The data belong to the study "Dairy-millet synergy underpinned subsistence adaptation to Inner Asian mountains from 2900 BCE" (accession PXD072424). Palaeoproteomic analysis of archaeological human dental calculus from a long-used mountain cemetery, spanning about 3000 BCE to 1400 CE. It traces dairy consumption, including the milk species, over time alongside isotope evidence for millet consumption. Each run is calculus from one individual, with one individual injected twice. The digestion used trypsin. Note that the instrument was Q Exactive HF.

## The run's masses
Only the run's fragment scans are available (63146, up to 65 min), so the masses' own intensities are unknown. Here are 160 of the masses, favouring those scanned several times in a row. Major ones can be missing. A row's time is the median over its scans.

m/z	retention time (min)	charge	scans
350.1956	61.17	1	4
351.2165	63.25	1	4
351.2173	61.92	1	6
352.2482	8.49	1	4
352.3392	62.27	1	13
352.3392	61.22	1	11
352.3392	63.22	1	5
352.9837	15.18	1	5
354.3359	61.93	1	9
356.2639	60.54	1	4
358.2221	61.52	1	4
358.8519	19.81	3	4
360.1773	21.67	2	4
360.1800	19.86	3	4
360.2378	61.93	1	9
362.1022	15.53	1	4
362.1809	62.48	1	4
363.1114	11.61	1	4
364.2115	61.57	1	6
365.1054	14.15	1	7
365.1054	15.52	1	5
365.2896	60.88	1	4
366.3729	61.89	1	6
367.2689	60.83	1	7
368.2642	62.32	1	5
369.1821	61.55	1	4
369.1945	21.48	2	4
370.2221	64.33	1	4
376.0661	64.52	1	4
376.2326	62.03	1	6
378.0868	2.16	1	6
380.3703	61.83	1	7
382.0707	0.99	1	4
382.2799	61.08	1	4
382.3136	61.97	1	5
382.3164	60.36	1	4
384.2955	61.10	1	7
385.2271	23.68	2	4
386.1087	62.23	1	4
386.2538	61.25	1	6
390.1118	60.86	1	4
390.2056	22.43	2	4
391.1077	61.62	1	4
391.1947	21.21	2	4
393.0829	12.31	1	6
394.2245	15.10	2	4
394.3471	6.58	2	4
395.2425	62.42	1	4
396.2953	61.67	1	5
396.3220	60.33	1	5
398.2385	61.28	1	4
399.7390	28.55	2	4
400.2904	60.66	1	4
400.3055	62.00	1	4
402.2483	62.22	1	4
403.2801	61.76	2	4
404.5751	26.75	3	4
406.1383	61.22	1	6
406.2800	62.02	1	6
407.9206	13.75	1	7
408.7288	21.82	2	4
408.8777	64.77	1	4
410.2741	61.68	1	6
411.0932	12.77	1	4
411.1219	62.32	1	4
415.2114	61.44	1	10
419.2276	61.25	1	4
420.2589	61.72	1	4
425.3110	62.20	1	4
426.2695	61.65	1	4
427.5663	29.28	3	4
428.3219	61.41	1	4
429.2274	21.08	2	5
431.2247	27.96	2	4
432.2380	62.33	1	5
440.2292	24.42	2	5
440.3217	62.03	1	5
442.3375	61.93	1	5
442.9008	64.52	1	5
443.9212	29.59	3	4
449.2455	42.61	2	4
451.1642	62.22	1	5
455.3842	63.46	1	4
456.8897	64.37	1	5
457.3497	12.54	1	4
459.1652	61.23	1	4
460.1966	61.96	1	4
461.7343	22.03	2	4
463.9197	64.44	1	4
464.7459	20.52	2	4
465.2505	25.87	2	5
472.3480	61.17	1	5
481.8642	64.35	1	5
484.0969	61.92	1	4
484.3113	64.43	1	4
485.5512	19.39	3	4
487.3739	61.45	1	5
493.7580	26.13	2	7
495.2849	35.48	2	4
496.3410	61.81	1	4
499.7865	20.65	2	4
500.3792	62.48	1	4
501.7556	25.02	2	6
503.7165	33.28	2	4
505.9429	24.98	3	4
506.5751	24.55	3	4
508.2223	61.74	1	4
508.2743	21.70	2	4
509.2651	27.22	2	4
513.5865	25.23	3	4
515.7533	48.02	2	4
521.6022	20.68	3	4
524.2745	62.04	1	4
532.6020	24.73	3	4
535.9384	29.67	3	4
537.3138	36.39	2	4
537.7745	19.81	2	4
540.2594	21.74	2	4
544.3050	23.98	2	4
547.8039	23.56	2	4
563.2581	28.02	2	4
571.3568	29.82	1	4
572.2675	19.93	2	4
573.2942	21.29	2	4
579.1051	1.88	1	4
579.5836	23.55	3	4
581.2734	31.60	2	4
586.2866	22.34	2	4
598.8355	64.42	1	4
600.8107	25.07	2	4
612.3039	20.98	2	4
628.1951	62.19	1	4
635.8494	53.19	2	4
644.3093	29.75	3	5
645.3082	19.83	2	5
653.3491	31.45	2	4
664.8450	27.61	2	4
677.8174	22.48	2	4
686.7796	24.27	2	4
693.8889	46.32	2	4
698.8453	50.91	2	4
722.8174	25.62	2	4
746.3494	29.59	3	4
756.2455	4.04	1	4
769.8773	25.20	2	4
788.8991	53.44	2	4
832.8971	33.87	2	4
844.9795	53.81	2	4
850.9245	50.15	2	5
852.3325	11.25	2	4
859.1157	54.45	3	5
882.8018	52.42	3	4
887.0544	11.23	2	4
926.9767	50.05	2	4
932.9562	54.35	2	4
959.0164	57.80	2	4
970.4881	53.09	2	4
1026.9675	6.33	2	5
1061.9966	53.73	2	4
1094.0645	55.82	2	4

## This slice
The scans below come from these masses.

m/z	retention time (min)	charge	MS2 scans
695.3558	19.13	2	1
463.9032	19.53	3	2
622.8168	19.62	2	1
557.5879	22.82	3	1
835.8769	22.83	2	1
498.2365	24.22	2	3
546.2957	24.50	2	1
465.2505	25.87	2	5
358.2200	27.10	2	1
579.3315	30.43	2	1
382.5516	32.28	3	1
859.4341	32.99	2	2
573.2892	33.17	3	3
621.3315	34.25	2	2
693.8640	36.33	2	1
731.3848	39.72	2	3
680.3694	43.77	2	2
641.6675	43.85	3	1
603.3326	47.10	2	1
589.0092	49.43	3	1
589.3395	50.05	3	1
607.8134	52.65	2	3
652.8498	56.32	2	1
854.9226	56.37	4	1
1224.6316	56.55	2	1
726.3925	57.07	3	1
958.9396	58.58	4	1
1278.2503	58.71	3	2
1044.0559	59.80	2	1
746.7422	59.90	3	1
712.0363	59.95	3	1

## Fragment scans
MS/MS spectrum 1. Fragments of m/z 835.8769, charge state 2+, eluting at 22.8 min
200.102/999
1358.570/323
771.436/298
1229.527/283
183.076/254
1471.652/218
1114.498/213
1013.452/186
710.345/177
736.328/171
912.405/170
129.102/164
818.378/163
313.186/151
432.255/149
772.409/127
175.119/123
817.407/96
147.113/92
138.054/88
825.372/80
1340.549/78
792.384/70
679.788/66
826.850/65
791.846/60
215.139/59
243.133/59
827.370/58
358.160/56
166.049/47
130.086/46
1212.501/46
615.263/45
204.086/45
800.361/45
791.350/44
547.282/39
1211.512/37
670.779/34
Peak annotations:
  147.113 y1
  432.255 y3
  547.282 y4
  710.345 y5
  825.372 y6
  912.405 y7
  1013.452 y8
  1114.498 y9
  1229.527 y10
  615.263 y10^2+
  1358.570 y11
  679.788 y11^2+
  1471.652 y12
  736.328 y12^2+
  800.361 y13^2+
  200.102 b2
  313.186 b3
  129.102 y1-H2O
  130.086 y1-NH3
  1211.512 y10-H2O
  1212.501 y10-NH3
  1340.549 y11-H2O
  670.779 y11-H2O^2+
  791.350 y13-H2O^2+
  791.846 y13-NH3^2+
  183.076 b2-NH3
  827.370 p-NH3^2+
  215.139 IE-CO internal
  243.133 IE internal
  358.160 IED internal
Assignment: AQIEDTTSDYDREK (very strong, 99%)

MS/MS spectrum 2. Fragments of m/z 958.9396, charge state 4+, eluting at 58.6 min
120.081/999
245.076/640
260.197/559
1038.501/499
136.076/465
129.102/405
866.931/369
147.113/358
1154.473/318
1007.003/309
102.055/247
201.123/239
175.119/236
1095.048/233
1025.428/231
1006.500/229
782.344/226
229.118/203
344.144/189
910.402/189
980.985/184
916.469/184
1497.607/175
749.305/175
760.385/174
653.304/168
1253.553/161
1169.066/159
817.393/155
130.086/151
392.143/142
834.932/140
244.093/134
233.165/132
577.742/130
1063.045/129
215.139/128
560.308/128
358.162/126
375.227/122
Peak annotations:
  147.113 y1
  260.197 y2
  375.227 y3
  560.308 y5
  760.385 y7
  817.393 y14^2+
  866.931 y15^2+
  916.469 y16^2+
  980.985 y17^2+
  1038.501 y18^2+
  1095.048 y19^2+
  653.304 b5
  782.344 b6
  910.402 b7
  1025.428 b8
  1154.473 b9
  577.742 b9^2+
  1253.553 b10
  1497.607 b12
  749.305 b12^2+
  129.102 y1-H2O
  130.086 y1-NH3
  834.932 y15-CH4SO^2+
  1006.500 y18-CH4SO^2+
  1063.045 y19-CH4SO^2+
  201.123 EV-CO internal
  229.118 EV internal
  244.093 QD internal
  245.076 DE internal
  344.144 DEV internal
  358.162 LDE internal
  392.143 DEF internal
  102.055 Imm-E
  120.081 Imm-F
  136.076 Imm-Y
  1007.003 y18-CH4SO^2+ isotope
Assignment: FREGYEQDEVDEFLDEVVEAM(+15.99)RQLEAENADLK (very strong, 99%)

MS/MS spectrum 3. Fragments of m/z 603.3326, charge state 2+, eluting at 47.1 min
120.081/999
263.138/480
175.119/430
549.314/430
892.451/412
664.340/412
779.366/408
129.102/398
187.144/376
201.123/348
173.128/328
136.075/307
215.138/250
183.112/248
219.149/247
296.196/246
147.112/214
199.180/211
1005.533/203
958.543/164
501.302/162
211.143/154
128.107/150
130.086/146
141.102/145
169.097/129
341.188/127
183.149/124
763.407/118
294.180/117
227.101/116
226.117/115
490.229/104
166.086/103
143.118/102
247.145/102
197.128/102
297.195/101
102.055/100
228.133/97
Peak annotations:
  175.119 y1
  549.314 y4
  664.340 y5
  779.366 y6
  892.451 y7
  1005.533 y8
  201.123 b2
  183.112 b2-H2O
  296.196 b3-H2O
  173.128 a2
  187.144 TI-CO internal
  197.128 TI-H2O internal
  215.138 TI internal
  228.133 NL internal
  490.229 N(+0.98)NLF internal
  120.081 Imm-F
Assignment: VTIIDN(+0.98)NLFR (strong, 95%)

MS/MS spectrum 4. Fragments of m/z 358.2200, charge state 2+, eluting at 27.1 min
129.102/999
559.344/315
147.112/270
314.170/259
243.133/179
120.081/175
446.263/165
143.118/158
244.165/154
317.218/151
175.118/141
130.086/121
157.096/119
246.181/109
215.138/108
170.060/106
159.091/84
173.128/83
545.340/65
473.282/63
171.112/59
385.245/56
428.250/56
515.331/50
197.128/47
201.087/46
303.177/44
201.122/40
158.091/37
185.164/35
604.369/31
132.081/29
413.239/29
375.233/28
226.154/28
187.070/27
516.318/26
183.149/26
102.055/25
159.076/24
Peak annotations:
  147.112 y1
  317.218 y3
  446.263 y4
  129.102 y1-H2O
  130.086 y1-NH3
  201.122 y2-NH3
  428.250 y4-H2O
  185.164 a2
Assignment: LVGQ(+0.98)VAK (weak, 50%) or LGVQ(+0.98)VAK (very weak, 25%) or GILDAVK (very weak, 5%) or other (very weak, 20%)

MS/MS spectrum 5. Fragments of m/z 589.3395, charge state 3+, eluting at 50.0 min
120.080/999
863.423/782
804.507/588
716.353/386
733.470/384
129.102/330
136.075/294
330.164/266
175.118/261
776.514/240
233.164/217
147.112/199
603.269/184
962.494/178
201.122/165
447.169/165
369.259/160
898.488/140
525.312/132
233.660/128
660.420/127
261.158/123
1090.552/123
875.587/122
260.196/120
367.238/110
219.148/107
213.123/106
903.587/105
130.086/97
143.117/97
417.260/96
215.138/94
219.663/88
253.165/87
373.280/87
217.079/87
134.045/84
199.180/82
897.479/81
Peak annotations:
  134.045 y1
  447.169 y4
  603.269 y5
  716.353 y6
  863.423 y7
  962.494 y8
  1090.552 y10
  369.259 b3
  233.660 b4^2+
  733.470 b7
  367.238 b7^2+
  804.507 b8
  903.587 b9
  660.420 b12^2+
  253.165 b2-NH3
  776.514 a8
  217.079 SQ(+0.98) internal
  233.164 FL-CO internal
  261.158 FL internal
  417.260 FLR internal
  120.080 Imm-F
Assignment: LRVPPLGAVFLRPSQ(+0.98)N(+0.98) (strong, 95%)

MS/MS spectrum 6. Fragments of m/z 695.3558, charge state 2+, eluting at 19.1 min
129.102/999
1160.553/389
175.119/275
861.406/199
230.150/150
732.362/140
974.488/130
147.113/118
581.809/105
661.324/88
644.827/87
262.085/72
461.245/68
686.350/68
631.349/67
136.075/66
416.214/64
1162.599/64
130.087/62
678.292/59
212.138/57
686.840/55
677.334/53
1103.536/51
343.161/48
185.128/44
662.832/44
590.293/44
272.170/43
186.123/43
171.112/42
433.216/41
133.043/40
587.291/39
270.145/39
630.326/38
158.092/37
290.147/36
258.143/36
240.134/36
Peak annotations:
  175.119 y1
  461.245 y4
  590.293 y5
  661.324 y6
  732.362 y7
  861.406 y8
  974.488 y9
  1103.536 y10
  1160.553 y11
  644.827 y12^2+
  230.150 b2
  416.214 b4
  158.092 y1-NH3
  212.138 b2-H2O
  270.145 b3-NH3
  686.350 p-H2O^2+
  686.840 p-NH3^2+
  186.123 KG internal
Assignment: TKGEIEAAESAQR (very strong, 99%)

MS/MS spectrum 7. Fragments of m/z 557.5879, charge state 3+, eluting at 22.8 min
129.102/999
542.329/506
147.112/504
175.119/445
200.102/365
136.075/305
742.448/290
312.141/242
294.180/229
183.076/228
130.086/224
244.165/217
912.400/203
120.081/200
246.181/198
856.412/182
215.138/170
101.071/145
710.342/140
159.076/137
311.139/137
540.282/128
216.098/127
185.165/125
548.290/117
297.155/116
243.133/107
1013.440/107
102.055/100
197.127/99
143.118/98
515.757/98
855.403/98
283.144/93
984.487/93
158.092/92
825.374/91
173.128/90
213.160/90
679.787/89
Same neutral mass as scan 1, at another charge and at about the same time. The peaks in common include that scan's b2, y1, y5, y6, y7, y8 and y11^2+.
Peak annotations:
  147.112 y1
  710.342 y5
  825.374 y6
  912.400 y7
  1013.440 y8
  679.787 y11^2+
  200.102 b2
  129.102 y1-H2O
  130.086 y1-NH3
  183.076 b2-NH3
  101.071 Imm-Q
  102.055 Imm-E
  136.075 Imm-Y
Assignment: AQIEDTTSDYDREK (very strong, 99%)

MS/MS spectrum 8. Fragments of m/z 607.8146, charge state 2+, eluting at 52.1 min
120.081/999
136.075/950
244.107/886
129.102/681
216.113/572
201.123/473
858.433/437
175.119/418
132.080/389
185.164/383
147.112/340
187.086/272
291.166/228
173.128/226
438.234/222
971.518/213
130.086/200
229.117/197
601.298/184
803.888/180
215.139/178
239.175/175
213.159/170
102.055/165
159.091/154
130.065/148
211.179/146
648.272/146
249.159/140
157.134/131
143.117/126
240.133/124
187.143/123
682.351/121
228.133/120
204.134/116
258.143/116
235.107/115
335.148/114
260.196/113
Peak annotations:
  147.112 y1
  204.134 y2
  291.166 y3
  438.234 y4
  601.298 y5
  858.433 y8
  971.518 y9
  244.107 b2
  129.102 y1-H2O
  130.086 y1-NH3
  216.113 a2
  173.128 SL-CO internal
  201.123 SL internal
  235.107 FS internal
  240.133 LGS-H2O internal
  258.143 LGS internal
  120.081 Imm-F
  136.075 Imm-Y
  159.091 Imm-W
Assignment: GWLGSLYFSGK (very strong, 99%)

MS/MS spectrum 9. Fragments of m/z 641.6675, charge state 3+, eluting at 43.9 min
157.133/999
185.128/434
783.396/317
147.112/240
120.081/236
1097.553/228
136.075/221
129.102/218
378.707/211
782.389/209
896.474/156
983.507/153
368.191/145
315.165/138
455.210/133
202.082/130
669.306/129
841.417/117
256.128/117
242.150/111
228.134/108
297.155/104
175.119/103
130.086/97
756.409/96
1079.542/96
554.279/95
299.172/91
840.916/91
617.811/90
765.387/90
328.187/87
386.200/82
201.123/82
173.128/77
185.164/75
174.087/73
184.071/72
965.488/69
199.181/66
Peak annotations:
  147.112 y1
  756.409 b8
  378.707 b8^2+
  129.102 y1-H2O
  130.086 y1-NH3
  201.123 y2-NH3
  136.075 Imm-Y
Assignment: TALDAAGRDDVAILAYSAK picked at isotope +2 (very weak, 25%) or VSVAARMAQKMSFGFYK picked at isotope +2 (very weak, 5%) or other (moderate, 70%)

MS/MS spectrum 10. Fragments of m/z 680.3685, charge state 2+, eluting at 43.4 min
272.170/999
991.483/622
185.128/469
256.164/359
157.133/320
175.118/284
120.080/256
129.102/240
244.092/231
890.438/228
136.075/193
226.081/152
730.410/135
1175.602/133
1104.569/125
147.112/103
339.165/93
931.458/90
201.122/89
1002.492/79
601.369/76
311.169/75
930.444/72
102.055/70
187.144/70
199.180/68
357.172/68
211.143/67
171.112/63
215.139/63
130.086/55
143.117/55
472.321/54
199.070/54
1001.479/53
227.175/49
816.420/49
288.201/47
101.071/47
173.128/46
Peak annotations:
  175.118 y1
  288.201 y2
  472.321 y4
  601.369 y5
  730.410 y6
  890.438 y7
  991.483 y8
  1104.569 y9
  1175.602 y10
  185.128 b2
  256.164 b3
  157.133 a2
  187.144 IT-CO internal
  199.180 LL-CO internal
  215.139 IT internal
  227.175 LL internal
  102.055 Imm-E
Assignment: LAAITC(+57.02)EEALLR (very strong, 99%)

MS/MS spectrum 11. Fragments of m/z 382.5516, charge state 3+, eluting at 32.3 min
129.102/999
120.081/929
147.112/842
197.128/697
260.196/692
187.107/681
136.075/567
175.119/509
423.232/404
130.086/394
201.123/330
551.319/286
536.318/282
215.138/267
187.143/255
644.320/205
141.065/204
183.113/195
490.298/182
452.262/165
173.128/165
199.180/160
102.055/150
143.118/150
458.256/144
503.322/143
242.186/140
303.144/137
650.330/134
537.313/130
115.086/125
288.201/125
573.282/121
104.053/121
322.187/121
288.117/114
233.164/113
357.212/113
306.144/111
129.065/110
Peak annotations:
  147.112 y1
  260.196 y2
  503.322 y4
  452.262 y8^2+
  129.102 y1-H2O
  130.086 y1-NH3
  242.186 y2-H2O
  357.212 y3-H2O
  102.055 a1
  215.138 a2
  288.117 AN(+0.98)T internal
Assignment: ELAN(+0.98)TIKN(+0.98)IK (moderate, 75%) or other (very weak, 25%)

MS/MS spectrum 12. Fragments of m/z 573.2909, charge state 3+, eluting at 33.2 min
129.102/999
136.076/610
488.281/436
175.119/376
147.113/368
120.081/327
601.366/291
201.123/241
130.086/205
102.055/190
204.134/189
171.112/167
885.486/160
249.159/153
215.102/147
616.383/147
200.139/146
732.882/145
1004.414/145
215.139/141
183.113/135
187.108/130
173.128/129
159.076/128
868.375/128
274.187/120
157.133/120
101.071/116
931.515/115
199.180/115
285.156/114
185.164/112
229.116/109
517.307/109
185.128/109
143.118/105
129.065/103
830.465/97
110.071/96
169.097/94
Peak annotations:
  147.113 y1
  204.134 y2
  488.281 y5
  601.366 y6
  200.139 b2
  1004.414 b10
  129.102 y1-H2O
  130.086 y1-NH3
  187.108 y2-NH3
  183.113 b2-NH3
  285.156 IGN internal
  102.055 Imm-E
Assignment: AKESAEEGSDLIGNIGK (strong, 90%)

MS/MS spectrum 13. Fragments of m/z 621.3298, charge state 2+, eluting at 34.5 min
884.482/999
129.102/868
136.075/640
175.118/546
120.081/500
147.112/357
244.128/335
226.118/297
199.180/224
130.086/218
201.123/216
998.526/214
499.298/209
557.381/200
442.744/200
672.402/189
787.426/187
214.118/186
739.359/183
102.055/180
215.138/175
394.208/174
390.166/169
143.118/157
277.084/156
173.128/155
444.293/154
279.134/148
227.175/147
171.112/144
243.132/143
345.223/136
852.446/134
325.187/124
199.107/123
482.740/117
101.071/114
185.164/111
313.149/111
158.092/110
Peak annotations:
  175.118 y1
  345.223 y3
  444.293 y4
  557.381 y5
  672.402 y6
  787.426 y7
  884.482 y8
  442.744 y8^2+
  998.526 y9
  244.128 b3
  158.092 y1-NH3
  226.118 b3-H2O
Assignment: SGVNPDDIVVAR (very strong, 99%)

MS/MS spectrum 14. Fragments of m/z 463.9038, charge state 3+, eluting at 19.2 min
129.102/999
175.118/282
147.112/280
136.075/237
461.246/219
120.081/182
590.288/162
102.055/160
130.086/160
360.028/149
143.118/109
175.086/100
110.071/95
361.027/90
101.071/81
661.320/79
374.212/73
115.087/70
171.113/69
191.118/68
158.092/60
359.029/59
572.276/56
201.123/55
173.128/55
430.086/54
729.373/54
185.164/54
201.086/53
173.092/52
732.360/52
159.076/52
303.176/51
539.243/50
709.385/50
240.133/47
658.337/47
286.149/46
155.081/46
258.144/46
The same neutral mass as scan 6, in a different charge state and at about the same time. Recurring here: scan 6's y1, y4, y5, y6 and y7.
Peak annotations:
  175.118 y1
  303.176 y2
  374.212 y3
  461.246 y4
  590.288 y5
  661.320 y6
  732.360 y7
  658.337 b6
  729.373 b7
  158.092 y1-NH3
  286.149 y2-NH3
  572.276 y5-H2O
  101.071 Imm-Q
  102.055 Imm-E
Assignment: TKGEIEAAESAQR (very strong, 99%)

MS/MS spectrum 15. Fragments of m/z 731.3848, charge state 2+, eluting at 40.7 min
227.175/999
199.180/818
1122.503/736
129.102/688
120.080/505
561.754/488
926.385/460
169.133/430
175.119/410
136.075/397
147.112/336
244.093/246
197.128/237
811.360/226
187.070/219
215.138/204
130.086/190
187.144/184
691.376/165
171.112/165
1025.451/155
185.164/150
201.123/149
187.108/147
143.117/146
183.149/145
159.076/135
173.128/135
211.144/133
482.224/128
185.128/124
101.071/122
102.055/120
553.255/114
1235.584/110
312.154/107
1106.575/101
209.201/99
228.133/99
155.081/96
Peak annotations:
  147.112 y1
  482.224 y4
  553.255 y5
  811.360 y8
  926.385 y9
  1025.451 y10
  1122.503 y11
  561.754 y11^2+
  1235.584 y12
  227.175 b2
  129.102 y1-H2O
  130.086 y1-NH3
  199.180 a2
  159.076 SA internal
  169.133 PV-CO internal
  183.149 LP-CO internal
  197.128 PV internal
  211.144 LP internal
  312.154 PVD internal
  136.075 Imm-Y
Assignment: LLLPVDGNSAGYDK (very strong, 99%)

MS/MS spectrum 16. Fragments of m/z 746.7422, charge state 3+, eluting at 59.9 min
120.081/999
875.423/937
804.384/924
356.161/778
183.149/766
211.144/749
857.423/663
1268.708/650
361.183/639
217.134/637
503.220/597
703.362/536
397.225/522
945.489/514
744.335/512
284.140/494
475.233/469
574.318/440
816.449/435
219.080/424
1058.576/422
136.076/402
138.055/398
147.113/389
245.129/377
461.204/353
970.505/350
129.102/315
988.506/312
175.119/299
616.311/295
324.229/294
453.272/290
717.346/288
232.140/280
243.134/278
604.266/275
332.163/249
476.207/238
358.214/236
Peak annotations:
  175.119 y1
  243.134 b2
  574.318 b11-H2O^2+
Assignment: LEISGLADRPLGEVSGGQRQR (very weak, 30%) or other (moderate, 70%)

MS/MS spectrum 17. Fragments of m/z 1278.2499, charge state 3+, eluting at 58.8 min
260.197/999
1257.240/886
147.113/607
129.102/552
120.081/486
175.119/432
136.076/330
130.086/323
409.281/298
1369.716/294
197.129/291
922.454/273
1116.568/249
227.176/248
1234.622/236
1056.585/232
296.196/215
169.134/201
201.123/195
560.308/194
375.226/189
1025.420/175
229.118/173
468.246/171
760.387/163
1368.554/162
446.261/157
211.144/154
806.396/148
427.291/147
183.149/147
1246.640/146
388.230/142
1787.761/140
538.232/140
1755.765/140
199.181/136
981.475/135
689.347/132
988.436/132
Same neutral mass as scan 2, in a different charge state and at about the same time. Shared peaks include scan 2's b8, y1, y2, y3, y5 and y7.
Peak annotations:
  147.113 y1
  260.197 y2
  375.226 y3
  446.261 y4
  560.308 y5
  689.347 y6
  760.387 y7
  1025.420 b8
  1368.554 b11
  129.102 y1-H2O
  130.086 y1-NH3
  1369.716 y12-CH4SO
  120.081 Imm-F
  136.076 Imm-Y
Assignment: FREGYEQDEVDEFLDEVVEAM(+15.99)RQLEAENADLK (strong, 90%)

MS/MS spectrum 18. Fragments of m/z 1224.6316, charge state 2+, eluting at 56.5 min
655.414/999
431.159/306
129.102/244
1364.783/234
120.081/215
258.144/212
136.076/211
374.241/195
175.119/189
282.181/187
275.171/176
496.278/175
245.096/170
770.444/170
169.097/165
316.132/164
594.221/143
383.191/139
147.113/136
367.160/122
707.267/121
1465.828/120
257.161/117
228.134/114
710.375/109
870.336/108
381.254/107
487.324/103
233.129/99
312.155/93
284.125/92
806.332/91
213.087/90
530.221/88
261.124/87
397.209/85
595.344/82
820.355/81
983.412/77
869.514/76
Peak annotations:
  147.113 y1
  275.171 y2
  374.241 y3
  487.324 y4
  655.414 y6
  770.444 y7
  869.514 y8
  1364.783 y13
  1465.828 y14
  261.124 b2
  594.221 b5
  870.336 b7
  983.412 b8
  129.102 y1-H2O
  257.161 y2-H2O
  258.144 y2-NH3
  806.332 b7-CH4SO
  233.129 a2
  169.097 PA internal
  213.087 PD internal
  228.134 VQ internal
  245.096 PM(+15.99) internal
  282.181 PAL internal
  284.125 DPA internal
  312.155 PDV internal
  316.132 PM(+15.99)A internal
  383.191 PDVA internal
  397.209 DPAL internal
  431.159 PM(+15.99)AD internal
  496.278 PDVAI internal
  595.344 PDVAIV internal
  707.267 PM(+15.99)ADFE internal
  120.081 Imm-F
  136.076 Imm-Y
Assignment: YPM(+15.99)ADFEITPDVAIVDPALVQK (very strong, 99%)

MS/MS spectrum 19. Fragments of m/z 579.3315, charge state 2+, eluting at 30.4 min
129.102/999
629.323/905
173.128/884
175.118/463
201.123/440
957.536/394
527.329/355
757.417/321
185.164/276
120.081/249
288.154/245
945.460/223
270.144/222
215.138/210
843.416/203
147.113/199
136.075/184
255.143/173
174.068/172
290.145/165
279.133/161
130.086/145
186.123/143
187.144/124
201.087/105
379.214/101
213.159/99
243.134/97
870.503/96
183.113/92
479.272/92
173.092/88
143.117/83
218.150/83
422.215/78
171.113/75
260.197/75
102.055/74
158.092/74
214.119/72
Peak annotations:
  175.118 y1
  290.145 y2
  629.323 y5
  757.417 y6
  379.214 y6^2+
  870.503 y7
  957.536 y8
  479.272 y8^2+
  201.123 b2
  288.154 b3
  158.092 y1-NH3
  183.113 b2-H2O
  270.144 b3-H2O
  173.128 a2
  215.138 LE-CO internal
  243.134 LE internal
  102.055 Imm-E
Assignment: SISIKPLEDR (very strong, 99%)

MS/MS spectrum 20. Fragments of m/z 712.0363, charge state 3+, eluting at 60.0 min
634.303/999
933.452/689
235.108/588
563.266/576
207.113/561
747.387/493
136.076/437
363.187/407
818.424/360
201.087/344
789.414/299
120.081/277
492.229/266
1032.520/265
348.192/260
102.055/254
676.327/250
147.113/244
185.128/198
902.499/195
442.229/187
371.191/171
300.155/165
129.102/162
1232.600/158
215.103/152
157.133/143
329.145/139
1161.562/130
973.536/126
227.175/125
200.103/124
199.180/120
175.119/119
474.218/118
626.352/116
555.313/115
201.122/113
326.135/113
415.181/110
Peak annotations:
  147.113 y1
  363.187 y3
  492.229 y4
  563.266 y5
  634.303 y6
  747.387 y7
  818.424 y8
  933.452 y9
  1032.520 y10
  1161.562 y11
  1232.600 y12
  235.108 b2
  348.192 b3
  676.327 b6
  789.414 b7
  902.499 b8
  973.536 b9
  129.102 y1-H2O
  474.218 y4-H2O
  207.113 a2
  157.133 IA-CO internal
  185.128 IA internal
  199.180 LL-CO internal
  200.103 AQ internal
  201.087 AE internal
  215.103 VD internal
  227.175 LL internal
  300.155 AEV internal
  329.145 AQE internal
  371.191 QEL internal
  415.181 AEVD internal
  442.229 IAQE internal
  102.055 Imm-E
  136.076 Imm-Y
Assignment: AYIAQELLAEVDALAAESEK (very strong, 99%)

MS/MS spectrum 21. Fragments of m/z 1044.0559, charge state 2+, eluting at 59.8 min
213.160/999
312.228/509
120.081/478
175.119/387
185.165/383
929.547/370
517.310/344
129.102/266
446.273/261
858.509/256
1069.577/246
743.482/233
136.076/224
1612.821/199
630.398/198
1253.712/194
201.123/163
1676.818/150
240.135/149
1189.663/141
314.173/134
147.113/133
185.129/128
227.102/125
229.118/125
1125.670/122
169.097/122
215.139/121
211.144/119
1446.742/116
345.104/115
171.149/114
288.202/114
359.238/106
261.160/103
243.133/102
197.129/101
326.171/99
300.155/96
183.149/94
Peak annotations:
  175.119 y1
  288.202 y2
  359.238 y3
  446.273 y4
  517.310 y5
  630.398 y6
  743.482 y7
  858.509 y8
  929.547 y9
  1189.663 y11
  1446.742 y13
  1676.818 y15
  213.160 b2
  312.228 b3
  1125.670 y11-CH4SO
  1612.821 y15-CH4SO
  185.165 a2
  185.129 LA internal
  201.123 DL-CO internal
  229.118 DL internal
  300.155 LAD internal
  314.173 VVD internal
Assignment: VLVVDDEQM(+15.99)LADLLASALR (very strong, 99%)

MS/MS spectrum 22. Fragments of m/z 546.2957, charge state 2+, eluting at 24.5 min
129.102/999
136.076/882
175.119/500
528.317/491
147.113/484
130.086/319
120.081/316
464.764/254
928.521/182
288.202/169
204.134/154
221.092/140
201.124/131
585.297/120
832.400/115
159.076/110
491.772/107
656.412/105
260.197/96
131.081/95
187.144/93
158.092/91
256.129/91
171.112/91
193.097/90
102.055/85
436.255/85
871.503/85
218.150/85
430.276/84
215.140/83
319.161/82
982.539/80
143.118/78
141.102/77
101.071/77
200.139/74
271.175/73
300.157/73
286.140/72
Peak annotations:
  147.113 y1
  260.197 y2
  528.317 y5
  656.412 y6
  871.503 y9
  436.255 y9^2+
  928.521 y10
  464.764 y10^2+
  221.092 b2
  832.400 b9
  129.102 y1-H2O
  130.086 y1-NH3
  193.097 a2
  131.081 SA-CO internal
  159.076 SA internal
  200.139 AK internal
  136.076 Imm-Y
Assignment: YGGSAKPGNIK (very strong, 99%)

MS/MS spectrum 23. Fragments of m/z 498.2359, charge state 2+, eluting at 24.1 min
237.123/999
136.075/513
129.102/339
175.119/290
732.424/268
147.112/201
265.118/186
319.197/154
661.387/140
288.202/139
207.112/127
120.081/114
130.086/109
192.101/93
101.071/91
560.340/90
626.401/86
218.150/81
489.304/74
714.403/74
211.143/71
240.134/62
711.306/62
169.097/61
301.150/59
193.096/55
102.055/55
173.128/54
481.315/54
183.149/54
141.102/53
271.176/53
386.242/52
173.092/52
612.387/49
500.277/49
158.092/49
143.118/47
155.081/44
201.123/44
Peak annotations: nothing assigned
Assignment: unknown

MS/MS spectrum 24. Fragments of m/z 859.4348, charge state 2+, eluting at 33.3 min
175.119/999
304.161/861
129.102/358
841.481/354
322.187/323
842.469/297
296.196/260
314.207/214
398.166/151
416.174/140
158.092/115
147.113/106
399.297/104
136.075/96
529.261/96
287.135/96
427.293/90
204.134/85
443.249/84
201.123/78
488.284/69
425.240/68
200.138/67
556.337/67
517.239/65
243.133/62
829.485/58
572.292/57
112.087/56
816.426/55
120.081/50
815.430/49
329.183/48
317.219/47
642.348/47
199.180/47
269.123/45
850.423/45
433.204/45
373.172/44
The same neutral mass as scan 12, at another charge and at about the same time. The peaks in common include scan 12's b2, y1, y2 and y5.
Peak annotations:
  147.113 y1
  204.134 y2
  317.219 y3
  488.284 y5
  829.485 y8
  200.138 b2
  329.183 b3
  129.102 y1-H2O
  850.423 p-H2O^2+
Assignment: AKESAEEGSDLIGNIGK (strong, 90%)

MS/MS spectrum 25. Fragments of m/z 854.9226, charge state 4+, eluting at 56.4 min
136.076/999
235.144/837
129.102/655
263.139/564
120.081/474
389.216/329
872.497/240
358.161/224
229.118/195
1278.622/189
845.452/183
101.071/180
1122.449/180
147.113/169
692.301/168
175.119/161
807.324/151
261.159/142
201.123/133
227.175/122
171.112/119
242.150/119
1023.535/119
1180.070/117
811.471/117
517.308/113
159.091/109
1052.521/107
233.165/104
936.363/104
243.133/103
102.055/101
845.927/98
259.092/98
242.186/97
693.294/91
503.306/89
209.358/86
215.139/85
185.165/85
Peak annotations:
  147.113 y1
  692.301 y6
  807.324 y7
  936.363 y8
  1122.449 y9
  1278.622 y22^2+
  263.139 b2
  129.102 y1-H2O
  235.144 a2
  201.123 VE-CO internal
  215.139 EL-CO internal
  227.175 IL internal
  229.118 VE internal
  242.150 LQ internal
  242.186 LK internal
  243.133 EL internal
  259.092 EE internal
  358.161 VEE internal
  101.071 Imm-Q
  102.055 Imm-E
  136.076 Imm-Y
  159.091 Imm-W
Assignment: VYVEELKPTPEGDLEILLQKWEN(+0.98)GEC(+57.02)AQK (strong, 85%) or other (very weak, 15%)

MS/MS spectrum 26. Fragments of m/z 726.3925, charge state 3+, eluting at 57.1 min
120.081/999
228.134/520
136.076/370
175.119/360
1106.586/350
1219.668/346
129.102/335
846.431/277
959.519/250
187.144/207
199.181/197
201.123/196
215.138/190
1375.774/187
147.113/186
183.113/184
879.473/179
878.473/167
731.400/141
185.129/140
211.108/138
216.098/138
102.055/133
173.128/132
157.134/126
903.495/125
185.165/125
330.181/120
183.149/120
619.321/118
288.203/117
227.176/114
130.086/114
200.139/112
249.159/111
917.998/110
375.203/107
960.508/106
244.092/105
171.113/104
Peak annotations: nothing assigned
Assignment: none found

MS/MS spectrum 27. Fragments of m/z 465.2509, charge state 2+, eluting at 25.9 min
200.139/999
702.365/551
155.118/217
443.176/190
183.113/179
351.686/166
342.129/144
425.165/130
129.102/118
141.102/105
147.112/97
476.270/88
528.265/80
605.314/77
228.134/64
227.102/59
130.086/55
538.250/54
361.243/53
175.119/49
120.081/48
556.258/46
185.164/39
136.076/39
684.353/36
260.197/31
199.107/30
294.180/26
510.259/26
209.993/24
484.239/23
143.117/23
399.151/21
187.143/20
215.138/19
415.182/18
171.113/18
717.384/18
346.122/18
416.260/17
Peak annotations: nothing assigned
Assignment: no peptide assigned

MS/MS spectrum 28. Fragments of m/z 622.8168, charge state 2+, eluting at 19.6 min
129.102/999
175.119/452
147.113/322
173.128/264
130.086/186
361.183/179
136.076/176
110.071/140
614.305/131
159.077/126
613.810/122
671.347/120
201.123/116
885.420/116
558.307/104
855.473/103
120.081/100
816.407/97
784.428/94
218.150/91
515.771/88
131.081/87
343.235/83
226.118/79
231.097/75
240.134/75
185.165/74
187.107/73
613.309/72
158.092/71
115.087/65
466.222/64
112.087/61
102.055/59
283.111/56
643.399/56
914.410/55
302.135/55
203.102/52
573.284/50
Peak annotations:
  147.113 y1
  671.347 y6
  784.428 y7
  855.473 y8
  159.077 b2
  573.284 b6
  129.102 y1-H2O
  130.086 y1-NH3
  131.081 a2
  613.309 p-H2O^2+
  613.810 p-NH3^2+
  302.135 ATE internal
  102.055 Imm-E
  110.071 Imm-H
Assignment: SATEALTQASHK picked at isotope +1 (strong, 85%) or other (very weak, 15%)

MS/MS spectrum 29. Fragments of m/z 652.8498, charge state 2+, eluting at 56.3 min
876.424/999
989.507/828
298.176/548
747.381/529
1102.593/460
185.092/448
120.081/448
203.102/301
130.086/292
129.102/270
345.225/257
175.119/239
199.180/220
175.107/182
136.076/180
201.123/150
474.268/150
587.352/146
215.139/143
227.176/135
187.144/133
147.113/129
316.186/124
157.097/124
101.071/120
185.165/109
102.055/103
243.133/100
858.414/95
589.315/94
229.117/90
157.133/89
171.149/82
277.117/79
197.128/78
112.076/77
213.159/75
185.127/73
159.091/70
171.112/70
Peak annotations:
  175.119 y1
  345.225 y3
  474.268 y4
  587.352 y5
  747.381 y6
  876.424 y7
  989.507 y8
  1102.593 y9
  203.102 b2
  316.186 b3
  858.414 y7-H2O
  185.092 b2-H2O
  298.176 b3-H2O
  175.107 a2
  171.112 GL internal
  187.144 TL-CO internal
  197.128 TL-H2O internal
  199.180 LL-CO internal
  215.139 TL internal
  227.176 LL internal
  243.133 LE internal
  102.055 Imm-E
Assignment: TTLLEC(+57.02)LEGLR (very strong, 99%)

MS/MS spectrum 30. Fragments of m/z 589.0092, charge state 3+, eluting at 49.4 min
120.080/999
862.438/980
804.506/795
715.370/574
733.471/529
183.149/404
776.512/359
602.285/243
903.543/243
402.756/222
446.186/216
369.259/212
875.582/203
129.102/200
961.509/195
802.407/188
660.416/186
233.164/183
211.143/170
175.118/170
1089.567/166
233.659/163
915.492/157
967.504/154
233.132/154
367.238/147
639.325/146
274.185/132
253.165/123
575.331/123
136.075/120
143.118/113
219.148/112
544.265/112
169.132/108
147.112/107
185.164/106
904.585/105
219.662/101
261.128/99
Against scan 5, the neutral mass is about 0.99 Da lighter. Shared peaks include that scan's b3, b4^2+, b7, b7^2+, b8 and b12^2+. Moved by the same mass: scan 5's y4 to 446.186, y5 to 602.285, y6 to 715.370, y7 to 862.438, y8 to 961.509.
Peak annotations:
  446.186 y4
  602.285 y5
  715.370 y6
  862.438 y7
  961.509 y8
  1089.567 y10
  369.259 b3
  233.659 b4^2+
  733.471 b7
  367.238 b7^2+
  804.506 b8
  402.756 b8^2+
  660.416 b12^2+
  253.165 b2-NH3
  776.512 a8
  183.149 PL-CO internal
  211.143 PL internal
  120.080 Imm-F
Assignment: LRVPPLGAVFLRPSQN(+0.98) (strong, 85%) or LRVPPLGAVFLRPSQ(+0.98)N (very weak, 10%)

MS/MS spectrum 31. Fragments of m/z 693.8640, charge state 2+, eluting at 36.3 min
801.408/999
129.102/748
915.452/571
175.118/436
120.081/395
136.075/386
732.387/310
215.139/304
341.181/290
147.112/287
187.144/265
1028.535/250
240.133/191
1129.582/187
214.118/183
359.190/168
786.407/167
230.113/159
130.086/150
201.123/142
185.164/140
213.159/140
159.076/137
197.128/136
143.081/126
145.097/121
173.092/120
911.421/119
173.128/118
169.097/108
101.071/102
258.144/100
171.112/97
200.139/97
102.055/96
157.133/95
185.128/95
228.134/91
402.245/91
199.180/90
Peak annotations:
  175.118 y1
  801.408 y7
  915.452 y8
  1028.535 y9
  1129.582 y10
  159.076 b2
  258.144 b3
  359.190 b4
  240.133 b3-H2O
  341.181 b4-H2O
  102.055 Imm-E
Assignment: GTVTLNPSEEALR (very strong, 99%)

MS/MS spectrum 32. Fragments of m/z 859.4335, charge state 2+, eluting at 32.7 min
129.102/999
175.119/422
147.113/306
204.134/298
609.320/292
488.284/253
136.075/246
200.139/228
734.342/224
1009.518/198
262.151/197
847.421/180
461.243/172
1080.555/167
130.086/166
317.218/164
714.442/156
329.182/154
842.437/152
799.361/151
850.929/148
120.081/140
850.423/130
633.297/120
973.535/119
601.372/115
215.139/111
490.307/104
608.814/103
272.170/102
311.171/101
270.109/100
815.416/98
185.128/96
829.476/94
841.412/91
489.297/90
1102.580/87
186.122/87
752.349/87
Same neutral mass as scan 12, at another charge and at about the same time. Recurring here: that scan's b2, y1, y2, y5 and y6.
Peak annotations:
  147.113 y1
  204.134 y2
  317.218 y3
  488.284 y5
  601.372 y6
  829.476 y8
  973.535 y10
  1102.580 y11
  200.139 b2
  329.182 b3
  129.102 y1-H2O
  130.086 y1-NH3
  186.122 y2-H2O
  311.171 b3-H2O
  850.423 p-H2O^2+
  850.929 p-H2O^2+ isotope
Assignment: AKESAEEGSDLIGNIGK (very strong, 99%)

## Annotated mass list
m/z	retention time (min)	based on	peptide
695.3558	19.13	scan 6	TKGEIEAAESAQR
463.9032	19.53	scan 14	TKGEIEAAESAQR
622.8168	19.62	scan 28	SATEALTQASHK picked at isotope +1
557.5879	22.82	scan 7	AQIEDTTSDYDREK
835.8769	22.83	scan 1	AQIEDTTSDYDREK
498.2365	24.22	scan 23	not assigned
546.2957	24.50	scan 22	YGGSAKPGNIK
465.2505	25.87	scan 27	not assigned
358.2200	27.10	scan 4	LVGQ(+0.98)VAK (uncertain)
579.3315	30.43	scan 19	SISIKPLEDR
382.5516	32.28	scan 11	ELAN(+0.98)TIKN(+0.98)IK (uncertain)
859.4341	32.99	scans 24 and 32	AKESAEEGSDLIGNIGK
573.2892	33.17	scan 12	AKESAEEGSDLIGNIGK
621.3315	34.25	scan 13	SGVNPDDIVVAR
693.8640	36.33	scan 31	GTVTLNPSEEALR
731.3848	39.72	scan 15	LLLPVDGNSAGYDK
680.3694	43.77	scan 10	LAAITC(+57.02)EEALLR
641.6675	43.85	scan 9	TALDAAGRDDVAILAYSAK picked at isotope +2 (only a guess)
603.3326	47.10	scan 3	VTIIDN(+0.98)NLFR
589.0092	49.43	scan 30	LRVPPLGAVFLRPSQN(+0.98) (site uncertain)
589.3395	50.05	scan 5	LRVPPLGAVFLRPSQ(+0.98)N(+0.98)
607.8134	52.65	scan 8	GWLGSLYFSGK
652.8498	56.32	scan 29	TTLLEC(+57.02)LEGLR
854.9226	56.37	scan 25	VYVEELKPTPEGDLEILLQKWEN(+0.98)GEC(+57.02)AQK
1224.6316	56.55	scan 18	YPM(+15.99)ADFEITPDVAIVDPALVQK
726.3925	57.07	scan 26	not assigned
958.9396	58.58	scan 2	FREGYEQDEVDEFLDEVVEAM(+15.99)RQLEAENADLK
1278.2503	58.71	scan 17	FREGYEQDEVDEFLDEVVEAM(+15.99)RQLEAENADLK
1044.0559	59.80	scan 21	VLVVDDEQM(+15.99)LADLLASALR
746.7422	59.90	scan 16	LEISGLADRPLGEVSGGQRQR (only a guess)
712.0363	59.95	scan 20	AYIAQELLAEVDALAAESEK